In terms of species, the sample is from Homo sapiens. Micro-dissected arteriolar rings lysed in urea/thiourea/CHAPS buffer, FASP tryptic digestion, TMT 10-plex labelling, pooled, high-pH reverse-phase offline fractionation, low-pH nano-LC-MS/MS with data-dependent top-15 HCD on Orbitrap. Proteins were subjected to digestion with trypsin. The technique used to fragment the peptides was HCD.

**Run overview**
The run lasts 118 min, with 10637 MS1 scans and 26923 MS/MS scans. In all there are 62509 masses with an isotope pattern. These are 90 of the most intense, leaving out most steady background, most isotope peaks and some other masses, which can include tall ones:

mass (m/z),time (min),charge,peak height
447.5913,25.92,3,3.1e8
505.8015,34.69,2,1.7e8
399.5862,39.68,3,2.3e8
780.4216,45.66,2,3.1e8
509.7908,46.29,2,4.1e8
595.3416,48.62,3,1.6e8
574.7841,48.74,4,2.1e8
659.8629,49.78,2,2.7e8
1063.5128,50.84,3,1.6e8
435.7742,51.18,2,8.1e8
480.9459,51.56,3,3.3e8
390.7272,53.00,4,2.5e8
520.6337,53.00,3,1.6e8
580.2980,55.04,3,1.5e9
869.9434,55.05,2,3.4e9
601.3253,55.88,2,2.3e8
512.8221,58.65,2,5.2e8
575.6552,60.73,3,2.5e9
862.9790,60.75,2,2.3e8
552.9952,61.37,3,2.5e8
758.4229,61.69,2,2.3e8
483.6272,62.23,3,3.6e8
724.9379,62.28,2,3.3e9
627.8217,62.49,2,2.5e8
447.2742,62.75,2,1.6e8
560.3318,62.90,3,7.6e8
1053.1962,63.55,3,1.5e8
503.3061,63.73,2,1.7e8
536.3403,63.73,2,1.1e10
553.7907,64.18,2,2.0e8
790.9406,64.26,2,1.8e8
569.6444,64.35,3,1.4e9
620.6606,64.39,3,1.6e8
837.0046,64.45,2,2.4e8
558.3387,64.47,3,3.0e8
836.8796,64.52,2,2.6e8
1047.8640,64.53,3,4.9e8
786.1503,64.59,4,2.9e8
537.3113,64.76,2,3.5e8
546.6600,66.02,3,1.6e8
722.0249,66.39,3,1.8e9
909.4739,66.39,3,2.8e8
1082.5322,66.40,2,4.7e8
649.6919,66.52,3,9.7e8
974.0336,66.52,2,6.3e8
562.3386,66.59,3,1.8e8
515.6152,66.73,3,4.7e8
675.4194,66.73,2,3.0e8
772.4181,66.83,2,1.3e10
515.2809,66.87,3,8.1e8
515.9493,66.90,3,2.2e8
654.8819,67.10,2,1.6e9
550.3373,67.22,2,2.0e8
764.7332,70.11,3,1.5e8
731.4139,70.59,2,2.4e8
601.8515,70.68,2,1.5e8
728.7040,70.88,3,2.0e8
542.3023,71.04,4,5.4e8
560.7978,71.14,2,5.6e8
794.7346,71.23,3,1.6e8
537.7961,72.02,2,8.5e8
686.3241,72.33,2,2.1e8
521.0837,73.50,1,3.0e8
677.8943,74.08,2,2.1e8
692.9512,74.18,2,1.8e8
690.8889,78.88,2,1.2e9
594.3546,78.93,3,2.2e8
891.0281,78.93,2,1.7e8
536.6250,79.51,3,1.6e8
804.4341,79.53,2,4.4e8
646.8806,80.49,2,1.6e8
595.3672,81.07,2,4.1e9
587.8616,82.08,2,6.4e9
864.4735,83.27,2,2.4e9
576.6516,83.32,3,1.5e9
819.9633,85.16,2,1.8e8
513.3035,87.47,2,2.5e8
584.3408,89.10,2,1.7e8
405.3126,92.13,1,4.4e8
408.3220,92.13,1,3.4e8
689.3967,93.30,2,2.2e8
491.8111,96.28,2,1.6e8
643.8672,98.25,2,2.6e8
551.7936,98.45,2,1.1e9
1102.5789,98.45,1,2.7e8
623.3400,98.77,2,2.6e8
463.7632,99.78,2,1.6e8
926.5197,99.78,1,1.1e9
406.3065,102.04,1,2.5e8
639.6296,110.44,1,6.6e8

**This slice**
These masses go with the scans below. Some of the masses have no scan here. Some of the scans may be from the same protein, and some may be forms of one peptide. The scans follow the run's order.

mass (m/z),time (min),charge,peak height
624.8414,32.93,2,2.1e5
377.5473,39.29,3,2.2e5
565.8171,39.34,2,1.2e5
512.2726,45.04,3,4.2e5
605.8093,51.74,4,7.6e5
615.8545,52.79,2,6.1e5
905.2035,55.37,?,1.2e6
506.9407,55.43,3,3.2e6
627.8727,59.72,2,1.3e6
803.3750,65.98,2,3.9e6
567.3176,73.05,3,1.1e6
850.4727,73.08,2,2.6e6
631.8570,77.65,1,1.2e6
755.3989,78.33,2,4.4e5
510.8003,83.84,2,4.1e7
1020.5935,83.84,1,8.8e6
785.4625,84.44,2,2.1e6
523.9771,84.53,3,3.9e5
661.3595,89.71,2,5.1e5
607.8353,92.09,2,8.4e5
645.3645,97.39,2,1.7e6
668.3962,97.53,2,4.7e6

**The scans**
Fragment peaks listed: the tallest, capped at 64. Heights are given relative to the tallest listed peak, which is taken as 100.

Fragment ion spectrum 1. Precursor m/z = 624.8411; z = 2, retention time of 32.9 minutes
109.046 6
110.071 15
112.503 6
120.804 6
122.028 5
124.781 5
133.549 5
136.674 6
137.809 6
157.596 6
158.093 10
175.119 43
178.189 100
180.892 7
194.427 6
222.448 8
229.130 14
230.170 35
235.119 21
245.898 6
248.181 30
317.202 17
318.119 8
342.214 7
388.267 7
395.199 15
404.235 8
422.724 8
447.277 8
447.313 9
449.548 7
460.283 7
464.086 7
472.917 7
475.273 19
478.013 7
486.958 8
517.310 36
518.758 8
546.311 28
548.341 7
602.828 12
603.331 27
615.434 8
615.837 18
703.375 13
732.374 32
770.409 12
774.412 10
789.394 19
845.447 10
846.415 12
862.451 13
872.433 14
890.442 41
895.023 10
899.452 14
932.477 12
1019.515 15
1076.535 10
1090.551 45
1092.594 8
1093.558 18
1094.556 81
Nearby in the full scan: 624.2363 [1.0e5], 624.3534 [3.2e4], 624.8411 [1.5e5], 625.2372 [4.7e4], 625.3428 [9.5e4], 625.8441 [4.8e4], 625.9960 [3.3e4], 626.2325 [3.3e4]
Peak labels:
- 158.093: y1-NH3
- 175.119: y1
- 229.130: y2-NH3
- 230.170: tag ion
- 317.202: b1
- 342.214: y3-NH3
- 404.235: b2
- 447.277: a3
- 475.273: b3
- 517.310: y5
- 546.311: b4
- 603.331: b5
- 615.837: precursor-H2O++
- 703.375: y7
- 732.374: b6
- 774.412: y8
- 789.394: b7
- 845.447: y9
- 862.451: a8
- 872.433: b8-H2O
- 890.442: b8
- 932.477: y10
Candidate sequences:
- [TMT6plex]-SSAAGEGTLAR 0.99
Protein: Latent-transforming growth factor beta-binding protein 2 (LTBP2, Q14767)

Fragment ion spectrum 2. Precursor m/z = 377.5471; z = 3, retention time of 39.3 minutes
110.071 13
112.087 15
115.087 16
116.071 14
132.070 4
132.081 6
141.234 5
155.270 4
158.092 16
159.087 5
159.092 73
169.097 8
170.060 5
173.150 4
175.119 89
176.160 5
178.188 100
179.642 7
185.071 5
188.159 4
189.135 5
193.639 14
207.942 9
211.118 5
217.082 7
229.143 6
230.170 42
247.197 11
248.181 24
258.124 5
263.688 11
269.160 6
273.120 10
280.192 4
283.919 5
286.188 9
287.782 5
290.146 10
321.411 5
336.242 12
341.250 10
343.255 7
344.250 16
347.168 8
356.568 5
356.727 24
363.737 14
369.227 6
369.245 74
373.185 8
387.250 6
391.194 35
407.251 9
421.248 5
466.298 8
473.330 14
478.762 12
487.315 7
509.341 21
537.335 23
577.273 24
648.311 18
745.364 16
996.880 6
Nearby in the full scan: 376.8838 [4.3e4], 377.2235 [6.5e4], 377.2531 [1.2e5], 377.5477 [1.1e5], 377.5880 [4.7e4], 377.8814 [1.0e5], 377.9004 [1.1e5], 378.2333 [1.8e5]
Peak labels:
- 112.087: Imm-R-NH3
- 158.092: y1-NH3
- 159.092: Imm-W
- 175.119: y1
- 193.639: b1++
- 230.170: tag ion
- 273.120: y2-NH3
- 290.146: y2
- 373.185: y6++
- 391.194: y3
- 421.248: b5++
- 466.298: b2-NH3
- 478.762: b6++
- 537.335: b3-NH3
- 577.273: y4
- 648.311: y5
- 745.364: y6
Candidate sequences:
- [TMT6plex]-RPAWTDR 0.99
Protein: Dedicator of cytokinesis protein 6 (DOCK6, Q96HP0)

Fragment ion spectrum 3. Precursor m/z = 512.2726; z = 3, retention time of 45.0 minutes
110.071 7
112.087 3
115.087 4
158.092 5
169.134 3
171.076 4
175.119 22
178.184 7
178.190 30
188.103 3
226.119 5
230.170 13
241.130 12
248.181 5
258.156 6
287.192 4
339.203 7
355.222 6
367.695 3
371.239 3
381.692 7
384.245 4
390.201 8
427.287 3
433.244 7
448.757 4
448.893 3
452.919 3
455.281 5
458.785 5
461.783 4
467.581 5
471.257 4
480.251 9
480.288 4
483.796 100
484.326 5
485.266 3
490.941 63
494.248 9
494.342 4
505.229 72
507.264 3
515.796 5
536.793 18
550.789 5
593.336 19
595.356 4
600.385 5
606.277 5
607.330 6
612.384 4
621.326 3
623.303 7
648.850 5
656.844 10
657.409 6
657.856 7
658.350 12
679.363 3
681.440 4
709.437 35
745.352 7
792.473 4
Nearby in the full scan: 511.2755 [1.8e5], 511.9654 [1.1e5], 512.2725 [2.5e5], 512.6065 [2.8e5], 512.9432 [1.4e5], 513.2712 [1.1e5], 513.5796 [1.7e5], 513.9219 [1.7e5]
Peak labels:
- 112.087: Imm-R-NH3
- 158.092: y1-NH3
- 175.119: y1
- 230.170: tag ion
- 258.156: y2-CH4SO
- 339.203: int. PQL
- 371.239: y3-CH4SO
- 381.692: b4++
- 390.201: b1
- 483.796: y8-CH4SO++
- 484.326: y4-CH4SO
- 490.941: precursor-CH4SO+++
- 494.248: b6++
- 505.229: b2
- 515.796: y8++
- 550.789: b7++
- 606.277: b3
- 607.330: b8++
- 612.384: y5-CH4SO
- 709.437: y6-CH4SO
- 745.352: b4-NH3
Candidate sequences:
- [TMT6plex]-C[Carbamidomethyl]DTRPQLLM[Oxidation]R 0.99
Protein: Integrin beta-2 (ITGB2, P05107)

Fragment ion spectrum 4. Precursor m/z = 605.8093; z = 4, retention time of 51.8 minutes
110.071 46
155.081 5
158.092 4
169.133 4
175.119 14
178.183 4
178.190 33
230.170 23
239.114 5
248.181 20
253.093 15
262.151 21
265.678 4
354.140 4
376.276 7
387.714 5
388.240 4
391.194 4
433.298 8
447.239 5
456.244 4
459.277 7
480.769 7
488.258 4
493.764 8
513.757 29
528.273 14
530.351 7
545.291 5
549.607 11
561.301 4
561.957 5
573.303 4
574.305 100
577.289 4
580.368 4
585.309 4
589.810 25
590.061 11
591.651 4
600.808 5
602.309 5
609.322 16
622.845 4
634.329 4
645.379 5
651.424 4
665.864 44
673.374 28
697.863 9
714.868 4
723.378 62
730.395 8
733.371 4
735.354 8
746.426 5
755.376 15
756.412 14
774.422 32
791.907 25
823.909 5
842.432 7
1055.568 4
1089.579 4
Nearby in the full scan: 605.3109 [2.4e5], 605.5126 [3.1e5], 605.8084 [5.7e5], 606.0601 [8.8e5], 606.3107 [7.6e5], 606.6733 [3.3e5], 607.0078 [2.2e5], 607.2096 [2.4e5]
Peak labels:
- 110.071: Imm-H
- 158.092: y1-NH3
- 175.119: y1
- 230.170: tag ion
- 239.114: int. TH
- 253.093: int. HD
- 262.151: y2
- 354.140: int. THD
- 388.240: b2
- 391.194: y3
- 447.239: b7-H2O++
- 456.244: b7++
- 459.277: b3
- 513.757: b8++
- 545.291: y7-CH4SO++
- 549.607: y11+++
- 574.305: b4
- 577.289: y7++
- 589.810: precursor-CH4SO++++
- 590.061: precursor-CH4SO++++ 13C
- 634.329: b10++
- 645.379: a5
- 665.864: y9-CH4SO++
- 673.374: b5
- 697.863: y9++
- 723.378: y10-CH4SO++
- 746.426: a6
- 755.376: y10++
- 756.412: b6-H2O
- 774.422: b6
- 791.907: y11-CH4SO++
- 823.909: y11++
- 1089.579: y7-CH4SO
Candidate sequences:
- [TMT6plex]-GTADVTHDLQEM[Oxidation]K[TMT6plex]EESR 0.99
Protein: Solute carrier family 2, facilitated glucose transporter member 1 (SLC2A1, P11166)

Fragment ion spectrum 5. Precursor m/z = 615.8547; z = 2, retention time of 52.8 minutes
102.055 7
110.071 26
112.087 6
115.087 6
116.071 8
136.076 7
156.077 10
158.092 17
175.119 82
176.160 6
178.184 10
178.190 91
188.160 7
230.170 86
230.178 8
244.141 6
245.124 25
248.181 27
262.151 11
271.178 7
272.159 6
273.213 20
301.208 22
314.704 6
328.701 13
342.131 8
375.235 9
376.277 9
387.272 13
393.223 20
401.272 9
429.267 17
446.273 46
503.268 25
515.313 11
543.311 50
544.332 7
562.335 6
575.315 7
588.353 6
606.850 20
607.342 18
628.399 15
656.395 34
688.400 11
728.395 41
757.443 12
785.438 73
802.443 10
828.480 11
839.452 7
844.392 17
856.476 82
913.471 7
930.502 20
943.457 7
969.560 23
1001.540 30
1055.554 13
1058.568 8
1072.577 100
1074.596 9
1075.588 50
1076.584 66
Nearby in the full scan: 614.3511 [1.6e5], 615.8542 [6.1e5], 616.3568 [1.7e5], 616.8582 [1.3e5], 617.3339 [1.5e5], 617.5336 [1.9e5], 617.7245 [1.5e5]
Peak labels:
- 102.055: Imm-E
- 112.087: Imm-R-NH3
- 158.092: y1-NH3
- 175.119: y1
- 230.170: tag ion
- 244.141: y2-H2O
- 245.124: y2-NH3
- 262.151: y2
- 272.159: int. AIS
- 273.213: a1
- 301.208: b1
- 375.235: y3
- 401.272: a2
- 429.267: b2
- 446.273: y4
- 515.313: a3
- 543.311: b3
- 575.315: y5
- 606.850: precursor-H2O++
- 607.342: precursor-NH3++
- 628.399: a4
- 656.395: b4
- 688.400: y6
- 757.443: a5
- 785.438: b5
- 802.443: y7
- 828.480: a6
- 839.452: b6-NH3
- 856.476: b6
- 913.471: y8-NH3
- 930.502: y8
- 969.560: b7
Candidate sequences:
- [TMT6plex]-AQNLEAISR 0.99
Protein: Cyclin-Y-like protein 1 (CCNYL1, Q8N7R7)

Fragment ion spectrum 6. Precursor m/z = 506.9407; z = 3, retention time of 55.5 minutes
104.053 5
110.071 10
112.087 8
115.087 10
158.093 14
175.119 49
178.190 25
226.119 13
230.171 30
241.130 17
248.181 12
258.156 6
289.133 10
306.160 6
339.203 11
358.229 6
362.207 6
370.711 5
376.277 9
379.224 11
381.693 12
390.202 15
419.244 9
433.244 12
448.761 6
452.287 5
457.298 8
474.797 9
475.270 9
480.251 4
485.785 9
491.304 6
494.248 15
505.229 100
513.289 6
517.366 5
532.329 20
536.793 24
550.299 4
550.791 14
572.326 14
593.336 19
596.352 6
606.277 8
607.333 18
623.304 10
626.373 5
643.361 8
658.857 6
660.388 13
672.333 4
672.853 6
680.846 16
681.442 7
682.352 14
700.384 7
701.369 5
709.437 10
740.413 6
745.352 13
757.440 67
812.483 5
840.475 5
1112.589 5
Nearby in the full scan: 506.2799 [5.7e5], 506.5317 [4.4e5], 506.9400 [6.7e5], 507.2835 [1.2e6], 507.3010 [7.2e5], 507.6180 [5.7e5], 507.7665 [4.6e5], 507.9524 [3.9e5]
Compared with scan 3, the neutral mass is about 16.00 Da lighter. The peaks in common include scan 3's b1, b2, b3, b4++, b6++, b7++, b8++ and y1.
Peak labels:
- 104.053: Imm-M
- 112.087: Imm-R-NH3
- 158.093: y1-NH3
- 175.119: y1
- 226.119: int. PQ
- 230.171: tag ion
- 258.156: y4-NH3++
- 289.133: y2-NH3
- 306.160: y2
- 339.203: int. PQL
- 362.207: a1
- 370.711: y6-NH3++
- 379.224: y6++
- 381.693: b4++
- 390.202: b1
- 419.244: y3
- 448.761: y7-NH3++
- 452.287: int. PQLL
- 494.248: b6++
- 505.229: b2
- 532.329: y4
- 550.791: b7++
- 606.277: b3
- 607.333: b8++
- 643.361: y5-NH3
- 660.388: y5
- 672.853: b9++
- 740.413: y6-NH3
- 745.352: b4-NH3
- 757.440: y6
- 1112.589: y9-NH3
Candidate sequences:
- [TMT6plex]-C[Carbamidomethyl]DTRPQLLMR 0.99
Protein: Integrin beta-2 (ITGB2, P05107)

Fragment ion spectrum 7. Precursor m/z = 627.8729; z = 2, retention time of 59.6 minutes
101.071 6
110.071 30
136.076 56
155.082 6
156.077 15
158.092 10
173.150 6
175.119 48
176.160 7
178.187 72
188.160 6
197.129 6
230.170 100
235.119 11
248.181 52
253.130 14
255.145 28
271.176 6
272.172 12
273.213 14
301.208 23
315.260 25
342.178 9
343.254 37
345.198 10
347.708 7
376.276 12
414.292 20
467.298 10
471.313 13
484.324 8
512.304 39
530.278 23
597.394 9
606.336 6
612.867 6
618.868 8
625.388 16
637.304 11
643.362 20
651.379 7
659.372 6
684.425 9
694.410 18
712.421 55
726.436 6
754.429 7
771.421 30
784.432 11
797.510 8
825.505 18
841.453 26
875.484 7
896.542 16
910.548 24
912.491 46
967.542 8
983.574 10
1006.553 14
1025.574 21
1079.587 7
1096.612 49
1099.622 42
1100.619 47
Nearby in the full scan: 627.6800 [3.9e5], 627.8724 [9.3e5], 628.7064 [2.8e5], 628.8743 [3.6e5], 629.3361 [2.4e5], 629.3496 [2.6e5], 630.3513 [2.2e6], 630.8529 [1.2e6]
Peak labels:
- 101.071: Imm-Q
- 158.092: y1-NH3
- 175.119: y1
- 230.170: tag ion
- 271.176: y2-NH3
- 345.198: b1
- 467.298: y4-NH3
- 484.324: y4
- 530.278: b3
- 618.868: precursor-H2O++
- 643.362: b4
- 771.421: b5
- 910.548: y8
- 967.542: b7
Candidate sequences:
- [TMT6plex]-DGQLQPVLR 0.90
Protein: tRNA (34-2'-O)-methyltransferase regulator WDR6 (WDR6, Q9NNW5)
Apparently also in the isolation window: [TMT6plex]-LAGPSGLASPR, charge 2, m/z 627.87; its peaks: y2 272.172, b2 414.292, b3 471.313, b6 712.421, y8 784.432, b7 825.505, y9 841.453, b8 896.542, y10 912.491, b9 983.574

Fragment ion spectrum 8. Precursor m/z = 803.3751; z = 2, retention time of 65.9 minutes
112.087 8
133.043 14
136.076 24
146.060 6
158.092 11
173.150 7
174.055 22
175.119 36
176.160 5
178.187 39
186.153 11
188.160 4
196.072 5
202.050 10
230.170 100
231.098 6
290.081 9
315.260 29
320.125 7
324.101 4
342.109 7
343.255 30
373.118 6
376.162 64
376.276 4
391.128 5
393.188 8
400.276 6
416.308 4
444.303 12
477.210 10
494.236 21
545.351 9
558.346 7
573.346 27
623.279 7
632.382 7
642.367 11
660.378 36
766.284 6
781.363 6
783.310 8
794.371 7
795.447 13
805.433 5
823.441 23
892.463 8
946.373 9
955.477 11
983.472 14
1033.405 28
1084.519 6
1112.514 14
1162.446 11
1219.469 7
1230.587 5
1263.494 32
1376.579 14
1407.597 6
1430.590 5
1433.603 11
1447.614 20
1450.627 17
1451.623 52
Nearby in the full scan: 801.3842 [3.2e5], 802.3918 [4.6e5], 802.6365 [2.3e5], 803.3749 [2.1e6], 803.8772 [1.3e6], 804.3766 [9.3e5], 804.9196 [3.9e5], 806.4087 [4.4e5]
Peak labels:
- 112.087: Imm-R-NH3
- 133.043: Imm-C(cam)
- 136.076: Imm-Y
- 158.092: y1-NH3
- 175.119: y1
- 230.170: tag ion
- 231.098: int. TE
- 290.081: int. C[Carbamidomethyl]E
- 315.260: a1
- 320.125: int. TW[Dioxidation]
- 324.101: int. YC[Carbamidomethyl]
- 343.255: b1
- 373.118: int. C[Carbamidomethyl]ET-H2O
- 376.162: y2-NH3
- 391.128: int. C[Carbamidomethyl]ET
- 393.188: y2
- 416.308: a2
- 444.303: b2
- 477.210: y3-NH3
- 494.236: y3
- 545.351: a3
- 573.346: b3
- 623.279: y4
- 632.382: a4
- 642.367: b4-H2O
- 660.378: b4
- 766.284: y5-NH3
- 783.310: y5
- 794.371: precursor-H2O++
- 795.447: a5
- 805.433: b5-H2O
- 823.441: b5
- 946.373: y6
- 955.477: a6
- 983.472: b6
- 1033.405: y7
- 1084.519: a7
- 1112.514: b7
- 1162.446: y8
- 1263.494: y9
Candidate sequences:
- [TMT6plex]-LTESYC[Carbamidomethyl]ETW[Dioxidation]R 0.90
Protein: Collagen alpha-1(XVIII) chain (COL18A1, P39060)

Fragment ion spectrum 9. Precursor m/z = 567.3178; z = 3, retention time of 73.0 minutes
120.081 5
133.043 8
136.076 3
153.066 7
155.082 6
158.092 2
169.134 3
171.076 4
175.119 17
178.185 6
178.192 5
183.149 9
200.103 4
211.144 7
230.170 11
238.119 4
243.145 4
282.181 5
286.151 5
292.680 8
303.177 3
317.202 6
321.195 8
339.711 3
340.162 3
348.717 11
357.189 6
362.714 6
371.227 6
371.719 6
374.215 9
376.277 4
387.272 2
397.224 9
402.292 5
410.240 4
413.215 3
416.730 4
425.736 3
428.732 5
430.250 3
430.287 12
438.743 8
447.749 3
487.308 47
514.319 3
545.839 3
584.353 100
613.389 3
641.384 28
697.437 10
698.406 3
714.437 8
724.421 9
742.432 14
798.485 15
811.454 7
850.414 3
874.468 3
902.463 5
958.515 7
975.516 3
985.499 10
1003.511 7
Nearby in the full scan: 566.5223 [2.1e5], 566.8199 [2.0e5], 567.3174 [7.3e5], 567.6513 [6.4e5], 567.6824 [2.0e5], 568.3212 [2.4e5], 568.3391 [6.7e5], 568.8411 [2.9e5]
Peak labels:
- 133.043: Imm-C(cam)
- 155.082: int. GP
- 158.092: y1-NH3
- 175.119: y1
- 183.149: int. LP-CO
- 200.103: int. AQ
- 211.144: int. LP
- 230.170: tag ion
- 282.181: int. PLA
- 286.151: y2-NH3
- 292.680: y5++
- 303.177: y2
- 317.202: b1
- 357.189: y3-NH3
- 374.215: y3
- 402.292: a2
- 410.240: int. PLAQ
- 430.287: b2
- 487.308: b3
- 613.389: a5
- 641.384: b5
- 697.437: y6
- 714.437: a6
- 724.421: b6-H2O
- 742.432: b6
- 798.485: y7
- 874.468: a7
- 902.463: b7
- 958.515: y8
- 975.516: a8
- 985.499: b8-H2O
- 1003.511: b8
Candidate sequences:
- [TMT6plex]-SLGPGTC[Carbamidomethyl]TLPLAQR 0.99
Protein: Latent-transforming growth factor beta-binding protein 2 (LTBP2, Q14767)

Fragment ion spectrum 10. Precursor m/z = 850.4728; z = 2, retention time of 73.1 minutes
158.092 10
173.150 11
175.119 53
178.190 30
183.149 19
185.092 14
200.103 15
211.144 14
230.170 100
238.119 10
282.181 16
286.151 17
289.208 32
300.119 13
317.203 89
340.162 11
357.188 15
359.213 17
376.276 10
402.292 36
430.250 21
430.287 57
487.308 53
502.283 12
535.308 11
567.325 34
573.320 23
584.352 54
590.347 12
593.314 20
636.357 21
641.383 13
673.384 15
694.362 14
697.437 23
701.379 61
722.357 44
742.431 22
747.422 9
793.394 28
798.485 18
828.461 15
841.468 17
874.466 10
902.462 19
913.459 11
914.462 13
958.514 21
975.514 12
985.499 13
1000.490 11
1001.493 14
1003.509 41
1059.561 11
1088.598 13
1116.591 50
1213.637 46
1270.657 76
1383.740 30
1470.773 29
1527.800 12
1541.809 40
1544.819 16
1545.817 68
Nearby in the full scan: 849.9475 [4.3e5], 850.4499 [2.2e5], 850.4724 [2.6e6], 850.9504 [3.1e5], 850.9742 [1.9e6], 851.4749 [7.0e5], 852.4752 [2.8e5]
Same neutral mass as scan 9, in a different charge state and at about the same time. The peaks in common include scan 9's b5, b6, b7, b8, y1, y6, y7 and y8.
Peak labels:
- 158.092: y1-NH3
- 175.119: y1
- 183.149: int. LP-CO
- 200.103: int. AQ
- 211.144: int. LP
- 230.170: tag ion
- 282.181: int. PLA
- 286.151: y2-NH3
- 289.208: a1
- 317.203: b1
- 357.188: y3-NH3
- 402.292: a2
- 430.287: b2
- 487.308: b3
- 567.325: y5-NH3
- 641.383: b5
- 697.437: y6
- 742.431: b6
- 798.485: y7
- 841.468: precursor-H2O++
- 874.466: a7
- 902.462: b7
- 958.514: y8
- 975.514: a8
- 985.499: b8-H2O
- 1003.509: b8
- 1059.561: y9
- 1088.598: a9
- 1116.591: b9
- 1213.637: b10
- 1270.657: y12
- 1383.740: y13
Candidate sequences:
- [TMT6plex]-SLGPGTC[Carbamidomethyl]TLPLAQR 0.99
Protein: Latent-transforming growth factor beta-binding protein 2 (LTBP2, Q14767)

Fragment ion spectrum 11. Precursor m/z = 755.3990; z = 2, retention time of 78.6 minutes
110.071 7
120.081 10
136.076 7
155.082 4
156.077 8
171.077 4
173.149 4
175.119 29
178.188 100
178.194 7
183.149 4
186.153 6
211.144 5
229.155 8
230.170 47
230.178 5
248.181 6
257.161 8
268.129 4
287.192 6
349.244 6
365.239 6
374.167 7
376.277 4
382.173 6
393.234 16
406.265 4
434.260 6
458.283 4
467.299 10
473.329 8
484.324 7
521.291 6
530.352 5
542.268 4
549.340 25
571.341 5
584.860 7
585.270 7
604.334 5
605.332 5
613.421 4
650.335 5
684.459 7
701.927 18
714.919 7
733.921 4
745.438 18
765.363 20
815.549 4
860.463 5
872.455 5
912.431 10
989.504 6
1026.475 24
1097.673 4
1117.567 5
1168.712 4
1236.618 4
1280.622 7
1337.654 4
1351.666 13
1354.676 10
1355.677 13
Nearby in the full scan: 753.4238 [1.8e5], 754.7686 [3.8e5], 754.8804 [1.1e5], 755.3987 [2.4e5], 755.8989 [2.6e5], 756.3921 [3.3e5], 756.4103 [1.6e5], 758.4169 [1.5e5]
Peak labels:
- 120.081: Imm-F
- 136.076: Imm-Y
- 175.119: y1
- 230.170: tag ion
- 257.161: y2-NH3
- 365.239: a1
- 393.234: b1
- 467.299: y4-NH3
- 484.324: y4
- 521.291: b2
- 650.335: b3
- 745.438: y6
- 765.363: b4
- 860.463: y7
- 912.431: b5
- 989.504: y8
- 1026.475: b6
- 1117.567: y9
- 1236.618: b8
Candidate sequences:
- [TMT6plex]-YQEDFNPLVR 0.99
Protein: Queuine tRNA-ribosyltransferase accessory subunit 2 (QTRT2, Q9H974)

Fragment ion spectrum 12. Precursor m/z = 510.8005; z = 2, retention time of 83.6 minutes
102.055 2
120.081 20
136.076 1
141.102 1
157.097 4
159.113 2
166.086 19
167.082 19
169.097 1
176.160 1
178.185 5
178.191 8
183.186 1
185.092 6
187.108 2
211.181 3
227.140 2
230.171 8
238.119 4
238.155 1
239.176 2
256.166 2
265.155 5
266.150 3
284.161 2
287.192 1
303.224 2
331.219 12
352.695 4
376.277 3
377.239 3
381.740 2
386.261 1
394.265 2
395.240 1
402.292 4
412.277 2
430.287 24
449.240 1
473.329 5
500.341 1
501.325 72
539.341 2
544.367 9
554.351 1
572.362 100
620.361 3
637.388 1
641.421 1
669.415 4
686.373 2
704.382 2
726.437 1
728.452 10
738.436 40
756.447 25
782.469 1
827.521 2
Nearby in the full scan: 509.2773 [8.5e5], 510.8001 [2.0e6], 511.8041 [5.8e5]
Peak labels:
- 120.081: Imm-F
- 141.102: int. AP-CO
- 157.097: int. PS-CO
- 159.113: int. SV-CO
- 166.086: y1
- 167.082: int. PS-H2O
- 169.097: int. AP
- 185.092: int. PS
- 187.108: int. SV
- 230.171: tag ion
- 265.155: y2
- 266.150: int. PSV-H2O
- 284.161: int. PSV
- 303.224: a1
- 331.219: b1
- 402.292: a2
- 412.277: b2-H2O
- 430.287: b2
- 449.240: y4
- 473.329: a3
- 501.325: b3
- 544.367: a4
- 554.351: b4-H2O
- 572.362: b4
- 641.421: a5
- 669.415: b5
- 728.452: a6
- 738.436: b6-H2O
- 756.447: b6
Candidate sequences:
- [TMT6plex]-TVAAPSVF 0.99
Protein: Immunoglobulin kappa light chain (P0DOX7) (or a close relative)

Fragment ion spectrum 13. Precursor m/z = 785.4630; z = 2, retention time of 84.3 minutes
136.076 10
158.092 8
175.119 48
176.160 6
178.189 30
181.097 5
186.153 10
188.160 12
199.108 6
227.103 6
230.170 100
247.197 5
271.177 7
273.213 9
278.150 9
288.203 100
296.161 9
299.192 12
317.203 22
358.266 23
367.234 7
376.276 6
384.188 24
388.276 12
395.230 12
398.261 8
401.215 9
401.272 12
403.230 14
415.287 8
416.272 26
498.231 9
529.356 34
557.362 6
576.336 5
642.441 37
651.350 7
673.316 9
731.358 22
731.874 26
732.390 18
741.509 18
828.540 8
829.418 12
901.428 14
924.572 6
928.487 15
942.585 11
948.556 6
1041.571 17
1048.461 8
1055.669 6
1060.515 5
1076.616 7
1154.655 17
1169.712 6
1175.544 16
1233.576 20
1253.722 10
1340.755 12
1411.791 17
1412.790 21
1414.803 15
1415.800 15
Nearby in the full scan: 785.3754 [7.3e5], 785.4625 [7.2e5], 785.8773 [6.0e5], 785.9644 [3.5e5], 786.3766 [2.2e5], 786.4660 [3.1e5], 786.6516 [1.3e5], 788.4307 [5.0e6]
Peak labels:
- 158.092: y1-NH3
- 175.119: y1
- 230.170: tag ion
- 317.203: b1
- 384.188: y3-NH3
- 388.276: a2
- 398.261: b2-H2O
- 401.215: y3
- 416.272: b2
- 498.231: y4-NH3
- 529.356: b3
- 642.441: b4
- 741.509: b5
- 828.540: b6
- 829.418: y7
- 924.572: b7-H2O
- 928.487: y8
- 942.585: b7
- 1041.571: y9
- 1055.669: b8
- 1154.655: y10
- 1169.712: b9
- 1253.722: y11
Candidate sequences:
- [TMT6plex]-SVLLVSNLNPER 0.99
Protein: Polypyrimidine tract-binding protein 1 (PTBP1, P26599)

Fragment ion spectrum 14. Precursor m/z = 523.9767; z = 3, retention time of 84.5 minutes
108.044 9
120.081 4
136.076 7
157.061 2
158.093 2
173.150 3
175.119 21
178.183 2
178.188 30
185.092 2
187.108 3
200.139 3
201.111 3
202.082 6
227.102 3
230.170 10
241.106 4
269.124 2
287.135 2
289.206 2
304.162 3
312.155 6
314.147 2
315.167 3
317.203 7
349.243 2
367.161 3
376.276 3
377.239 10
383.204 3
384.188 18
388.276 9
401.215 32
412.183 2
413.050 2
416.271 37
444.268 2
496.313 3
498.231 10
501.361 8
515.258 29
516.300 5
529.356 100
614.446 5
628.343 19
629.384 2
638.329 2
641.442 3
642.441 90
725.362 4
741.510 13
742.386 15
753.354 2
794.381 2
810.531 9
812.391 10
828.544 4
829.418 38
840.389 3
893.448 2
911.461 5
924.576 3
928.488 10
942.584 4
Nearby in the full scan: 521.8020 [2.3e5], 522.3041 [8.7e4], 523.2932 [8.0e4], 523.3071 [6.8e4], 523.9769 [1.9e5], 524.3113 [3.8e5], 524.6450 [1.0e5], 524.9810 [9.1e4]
Same neutral mass as scan 13, in a different charge state and at about the same time. The peaks in common include that scan's b4, b5, b6, b7, y1, y3, y7 and y8.
Peak labels:
- 158.093: y1-NH3
- 175.119: y1
- 187.108: int. VS
- 201.111: y3++
- 202.082: int. SN
- 227.102: int. PE
- 230.170: tag ion
- 287.135: y2-NH3
- 289.206: a1
- 304.162: y2
- 315.167: int. SNL
- 317.203: b1
- 383.204: y3-H2O
- 384.188: y3-NH3
- 388.276: a2
- 401.215: y3
- 416.271: b2
- 498.231: y4-NH3
- 501.361: a3
- 515.258: y4
- 529.356: b3
- 614.446: a4
- 628.343: y5
- 642.441: b4
- 725.362: y6-NH3
- 741.510: b5
- 742.386: y6
- 810.531: b6-H2O
- 812.391: y7-NH3
- 828.544: b6
- 829.418: y7
- 911.461: y8-NH3
- 924.576: b7-H2O
- 928.488: y8
- 942.584: b7
Candidate sequences:
- [TMT6plex]-SVLLVSNLNPER 0.99
Protein: Polypyrimidine tract-binding protein 1 (PTBP1, P26599)

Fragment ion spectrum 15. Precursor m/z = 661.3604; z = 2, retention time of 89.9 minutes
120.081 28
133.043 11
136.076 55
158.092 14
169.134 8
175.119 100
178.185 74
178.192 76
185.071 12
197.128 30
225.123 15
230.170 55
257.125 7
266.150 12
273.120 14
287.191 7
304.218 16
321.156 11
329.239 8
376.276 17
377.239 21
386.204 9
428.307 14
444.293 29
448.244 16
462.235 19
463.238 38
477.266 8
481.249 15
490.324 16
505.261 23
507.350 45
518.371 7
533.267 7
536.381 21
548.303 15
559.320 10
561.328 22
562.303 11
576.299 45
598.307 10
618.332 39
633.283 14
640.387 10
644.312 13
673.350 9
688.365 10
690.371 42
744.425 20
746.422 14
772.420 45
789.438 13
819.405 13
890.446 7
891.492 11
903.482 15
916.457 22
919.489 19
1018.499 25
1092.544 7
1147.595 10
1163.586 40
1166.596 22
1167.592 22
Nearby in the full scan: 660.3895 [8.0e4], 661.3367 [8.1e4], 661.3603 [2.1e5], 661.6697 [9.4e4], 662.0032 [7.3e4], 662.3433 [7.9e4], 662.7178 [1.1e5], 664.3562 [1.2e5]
Peak labels:
- 120.081: Imm-F
- 158.092: y1-NH3
- 175.119: y1
- 230.170: tag ion
- 273.120: y2-NH3
- 287.191: b1
- 386.204: y3-NH3
- 477.266: a2
- 505.261: b2
- 533.267: y4-NH3
- 548.303: a3
- 576.299: b3
- 673.350: b4
- 744.425: a5
- 746.422: y6
- 772.420: b5
- 891.492: a6
- 919.489: b6
- 1018.499: y8-NH3
- 1147.595: b8
Candidate sequences:
- [TMT6plex]-GW[Dioxidation]APVFLDR 0.90
Protein: Cytosolic Fe-S cluster assembly factor NUBP2 (NUBP2, Q9Y5Y2)

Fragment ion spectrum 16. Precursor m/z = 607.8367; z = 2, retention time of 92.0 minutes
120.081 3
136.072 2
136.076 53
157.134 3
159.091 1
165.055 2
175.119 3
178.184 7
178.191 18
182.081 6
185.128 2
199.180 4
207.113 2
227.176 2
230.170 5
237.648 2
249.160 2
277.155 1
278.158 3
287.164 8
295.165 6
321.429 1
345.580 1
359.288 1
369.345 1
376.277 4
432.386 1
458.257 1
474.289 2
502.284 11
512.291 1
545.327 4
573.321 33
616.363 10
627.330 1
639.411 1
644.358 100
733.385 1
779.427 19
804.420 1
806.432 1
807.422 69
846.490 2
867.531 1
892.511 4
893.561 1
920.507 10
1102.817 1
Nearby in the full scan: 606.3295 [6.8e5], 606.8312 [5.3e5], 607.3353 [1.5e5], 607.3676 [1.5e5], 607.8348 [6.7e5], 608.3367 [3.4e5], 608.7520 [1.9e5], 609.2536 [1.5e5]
Peak labels:
- 136.076: Imm-Y
- 182.081: y1
- 199.180: int. LL-CO
- 227.176: int. LL
- 230.170: tag ion
- 277.155: y2-H2O
- 295.165: y2
- 474.289: a3
- 502.284: b3
- 545.327: a4
- 573.321: b4
- 616.363: a5
- 627.330: b5-NH3
- 644.358: b5
- 779.427: a6
- 807.422: b6
- 892.511: a7
- 920.507: b7
Candidate sequences:
- [TMT6plex]-GNTAAYLLY 0.99
Protein: Arginine--tRNA ligase, cytoplasmic (RARS1, P54136)

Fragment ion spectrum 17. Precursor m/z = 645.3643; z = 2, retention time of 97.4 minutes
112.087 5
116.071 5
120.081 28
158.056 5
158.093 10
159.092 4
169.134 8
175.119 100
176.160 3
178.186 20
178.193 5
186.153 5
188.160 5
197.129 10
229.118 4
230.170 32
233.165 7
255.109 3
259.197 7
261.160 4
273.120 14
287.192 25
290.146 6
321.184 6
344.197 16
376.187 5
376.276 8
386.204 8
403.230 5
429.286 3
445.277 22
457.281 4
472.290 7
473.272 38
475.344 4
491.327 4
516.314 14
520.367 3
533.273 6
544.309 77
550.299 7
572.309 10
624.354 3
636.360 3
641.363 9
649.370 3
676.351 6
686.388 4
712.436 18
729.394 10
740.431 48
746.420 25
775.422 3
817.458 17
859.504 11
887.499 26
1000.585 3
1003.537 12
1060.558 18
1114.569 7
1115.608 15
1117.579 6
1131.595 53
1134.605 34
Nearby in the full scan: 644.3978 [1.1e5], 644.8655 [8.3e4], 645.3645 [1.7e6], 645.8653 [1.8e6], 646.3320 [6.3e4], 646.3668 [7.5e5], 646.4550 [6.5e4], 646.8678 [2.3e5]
Against scan 15, the neutral mass is about 31.99 Da lighter. Shared peaks include that scan's b1, y1 and y6. Moved by the same mass: that scan's b2 to 473.272, b3 to 544.309, b4 to 641.363, b5 to 740.431, b6 to 887.499.
Peak labels:
- 112.087: Imm-R-NH3
- 120.081: Imm-F
- 158.093: y1-NH3
- 159.092: Imm-W
- 169.134: int. PV-CO
- 175.119: y1
- 197.129: int. PV
- 229.118: int. LD
- 230.170: tag ion
- 233.165: int. FL-CO
- 259.197: a1
- 261.160: int. FL
- 273.120: y2-NH3
- 287.192: b1
- 290.146: y2
- 344.197: int. PVF
- 376.187: int. FLD
- 386.204: y3-NH3
- 403.230: y3
- 445.277: a2
- 457.281: int. PVFL
- 473.272: b2
- 516.314: a3
- 533.273: y4-NH3
- 544.309: b3
- 550.299: y4
- 572.309: int. PVFLD
- 636.360: precursor-H2O++
- 641.363: b4
- 649.370: y5
- 712.436: a5
- 729.394: y6-NH3
- 740.431: b5
- 746.420: y6
- 817.458: y7
- 859.504: a6
- 887.499: b6
- 1000.585: b7
- 1003.537: y8
- 1115.608: b8
Candidate sequences:
- [TMT6plex]-GWAPVFLDR 0.99
Protein: Cytosolic Fe-S cluster assembly factor NUBP2 (NUBP2, Q9Y5Y2)

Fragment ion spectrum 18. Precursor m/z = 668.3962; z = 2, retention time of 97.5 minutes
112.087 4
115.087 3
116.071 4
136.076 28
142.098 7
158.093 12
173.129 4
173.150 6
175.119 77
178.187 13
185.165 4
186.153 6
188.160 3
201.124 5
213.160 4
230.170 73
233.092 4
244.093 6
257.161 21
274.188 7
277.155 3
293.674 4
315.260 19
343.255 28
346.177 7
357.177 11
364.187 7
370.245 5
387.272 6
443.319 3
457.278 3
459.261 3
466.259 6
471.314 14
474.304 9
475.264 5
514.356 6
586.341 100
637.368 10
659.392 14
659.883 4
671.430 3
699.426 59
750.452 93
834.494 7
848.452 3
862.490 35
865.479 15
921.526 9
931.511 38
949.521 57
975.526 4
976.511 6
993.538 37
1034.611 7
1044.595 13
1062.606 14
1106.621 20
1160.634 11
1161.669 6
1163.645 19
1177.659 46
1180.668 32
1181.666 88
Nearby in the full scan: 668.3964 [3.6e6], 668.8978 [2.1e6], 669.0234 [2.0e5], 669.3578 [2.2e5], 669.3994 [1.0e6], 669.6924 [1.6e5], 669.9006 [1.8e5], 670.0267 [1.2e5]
Peak labels:
- 112.087: Imm-R-NH3
- 136.076: Imm-Y
- 158.093: y1-NH3
- 173.129: int. SI-CO
- 175.119: y1
- 185.165: int. IV-CO
- 201.124: int. SI
- 213.160: int. IV
- 230.170: tag ion
- 244.093: int. QD
- 257.161: y2-NH3
- 274.188: y2
- 277.155: int. LY
- 315.260: a1
- 343.255: b1
- 346.177: int. LYS-H2O
- 357.177: int. QDL
- 364.187: int. LYS
- 370.245: y3-NH3
- 387.272: y3
- 443.319: a2
- 457.278: y4-NH3
- 471.314: b2
- 474.304: y4
- 586.341: b3
- 637.368: y5
- 659.392: precursor-H2O++
- 659.883: precursor-NH3++
- 671.430: a4
- 699.426: b4
- 750.452: y6
- 834.494: a5
- 848.452: y7-NH3
- 862.490: b5
- 865.479: y7
- 921.526: a6
- 931.511: b6-H2O
- 949.521: b6
- 975.526: y8-H2O
- 976.511: y8-NH3
- 993.538: y8
- 1034.611: a7
- 1044.595: b7-H2O
- 1062.606: b7
- 1161.669: b8
Candidate sequences:
- [TMT6plex]-LQDLYSIVR 0.99
Protein: Collagen alpha-1(XVIII) chain (COL18A1, P39060)

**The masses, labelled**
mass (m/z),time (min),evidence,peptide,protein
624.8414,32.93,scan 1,[TMT6plex]-SSAAGEGTLAR,LTBP2
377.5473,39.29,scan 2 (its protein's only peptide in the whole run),[TMT6plex]-RPAWTDR,DOCK6 (rests on one peptide)
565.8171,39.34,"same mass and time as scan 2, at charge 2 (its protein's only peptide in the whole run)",[TMT6plex]-RPAWTDR,DOCK6 (rests on one peptide)
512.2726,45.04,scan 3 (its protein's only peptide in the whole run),[TMT6plex]-C[Carbamidomethyl]DTRPQLLM[Oxidation]R,ITGB2 (rests on one peptide)
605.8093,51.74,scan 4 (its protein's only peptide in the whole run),[TMT6plex]-GTADVTHDLQEM[Oxidation]K[TMT6plex]EESR,SLC2A1 (rests on one peptide)
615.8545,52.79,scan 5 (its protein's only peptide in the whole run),[TMT6plex]-AQNLEAISR,CCNYL1 (rests on one peptide)
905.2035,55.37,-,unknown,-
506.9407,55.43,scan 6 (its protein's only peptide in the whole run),[TMT6plex]-C[Carbamidomethyl]DTRPQLLMR,ITGB2 (rests on one peptide)
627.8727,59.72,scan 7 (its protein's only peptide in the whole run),[TMT6plex]-DGQLQPVLR,WDR6 (rests on one peptide)
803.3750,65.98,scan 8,[TMT6plex]-LTESYC[Carbamidomethyl]ETW[Dioxidation]R,COL18A1
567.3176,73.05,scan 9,[TMT6plex]-SLGPGTC[Carbamidomethyl]TLPLAQR,LTBP2
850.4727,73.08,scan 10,[TMT6plex]-SLGPGTC[Carbamidomethyl]TLPLAQR,LTBP2
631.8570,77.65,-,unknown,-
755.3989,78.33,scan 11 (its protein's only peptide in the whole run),[TMT6plex]-YQEDFNPLVR,QTRT2 (rests on one peptide)
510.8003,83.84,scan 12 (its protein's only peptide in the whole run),[TMT6plex]-TVAAPSVF,Immunoglobulin kappa light chain (P0DOX7) (or a close relative) (rests on one peptide)
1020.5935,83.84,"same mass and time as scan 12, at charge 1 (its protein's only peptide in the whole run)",[TMT6plex]-TVAAPSVF,Immunoglobulin kappa light chain (P0DOX7) (or a close relative) (rests on one peptide)
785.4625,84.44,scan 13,[TMT6plex]-SVLLVSNLNPER,PTBP1
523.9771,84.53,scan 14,[TMT6plex]-SVLLVSNLNPER,PTBP1
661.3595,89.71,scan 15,[TMT6plex]-GW[Dioxidation]APVFLDR,NUBP2
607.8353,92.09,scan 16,[TMT6plex]-GNTAAYLLY,RARS1
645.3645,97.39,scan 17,[TMT6plex]-GWAPVFLDR,NUBP2
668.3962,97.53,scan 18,[TMT6plex]-LQDLYSIVR,COL18A1

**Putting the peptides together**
- Scans 1, 9 and 10: 2 peptides of Latent-transforming growth factor beta-binding protein 2 (LTBP2, Q14767). These scans cover residues 249-259 and 677-690 of its 1821 residues.
- Scans 8 and 18: 2 peptides of Collagen alpha-1(XVIII) chain (COL18A1, P39060). These scans cover residues 1625-1633 and 1701-1710 of its 1754 residues.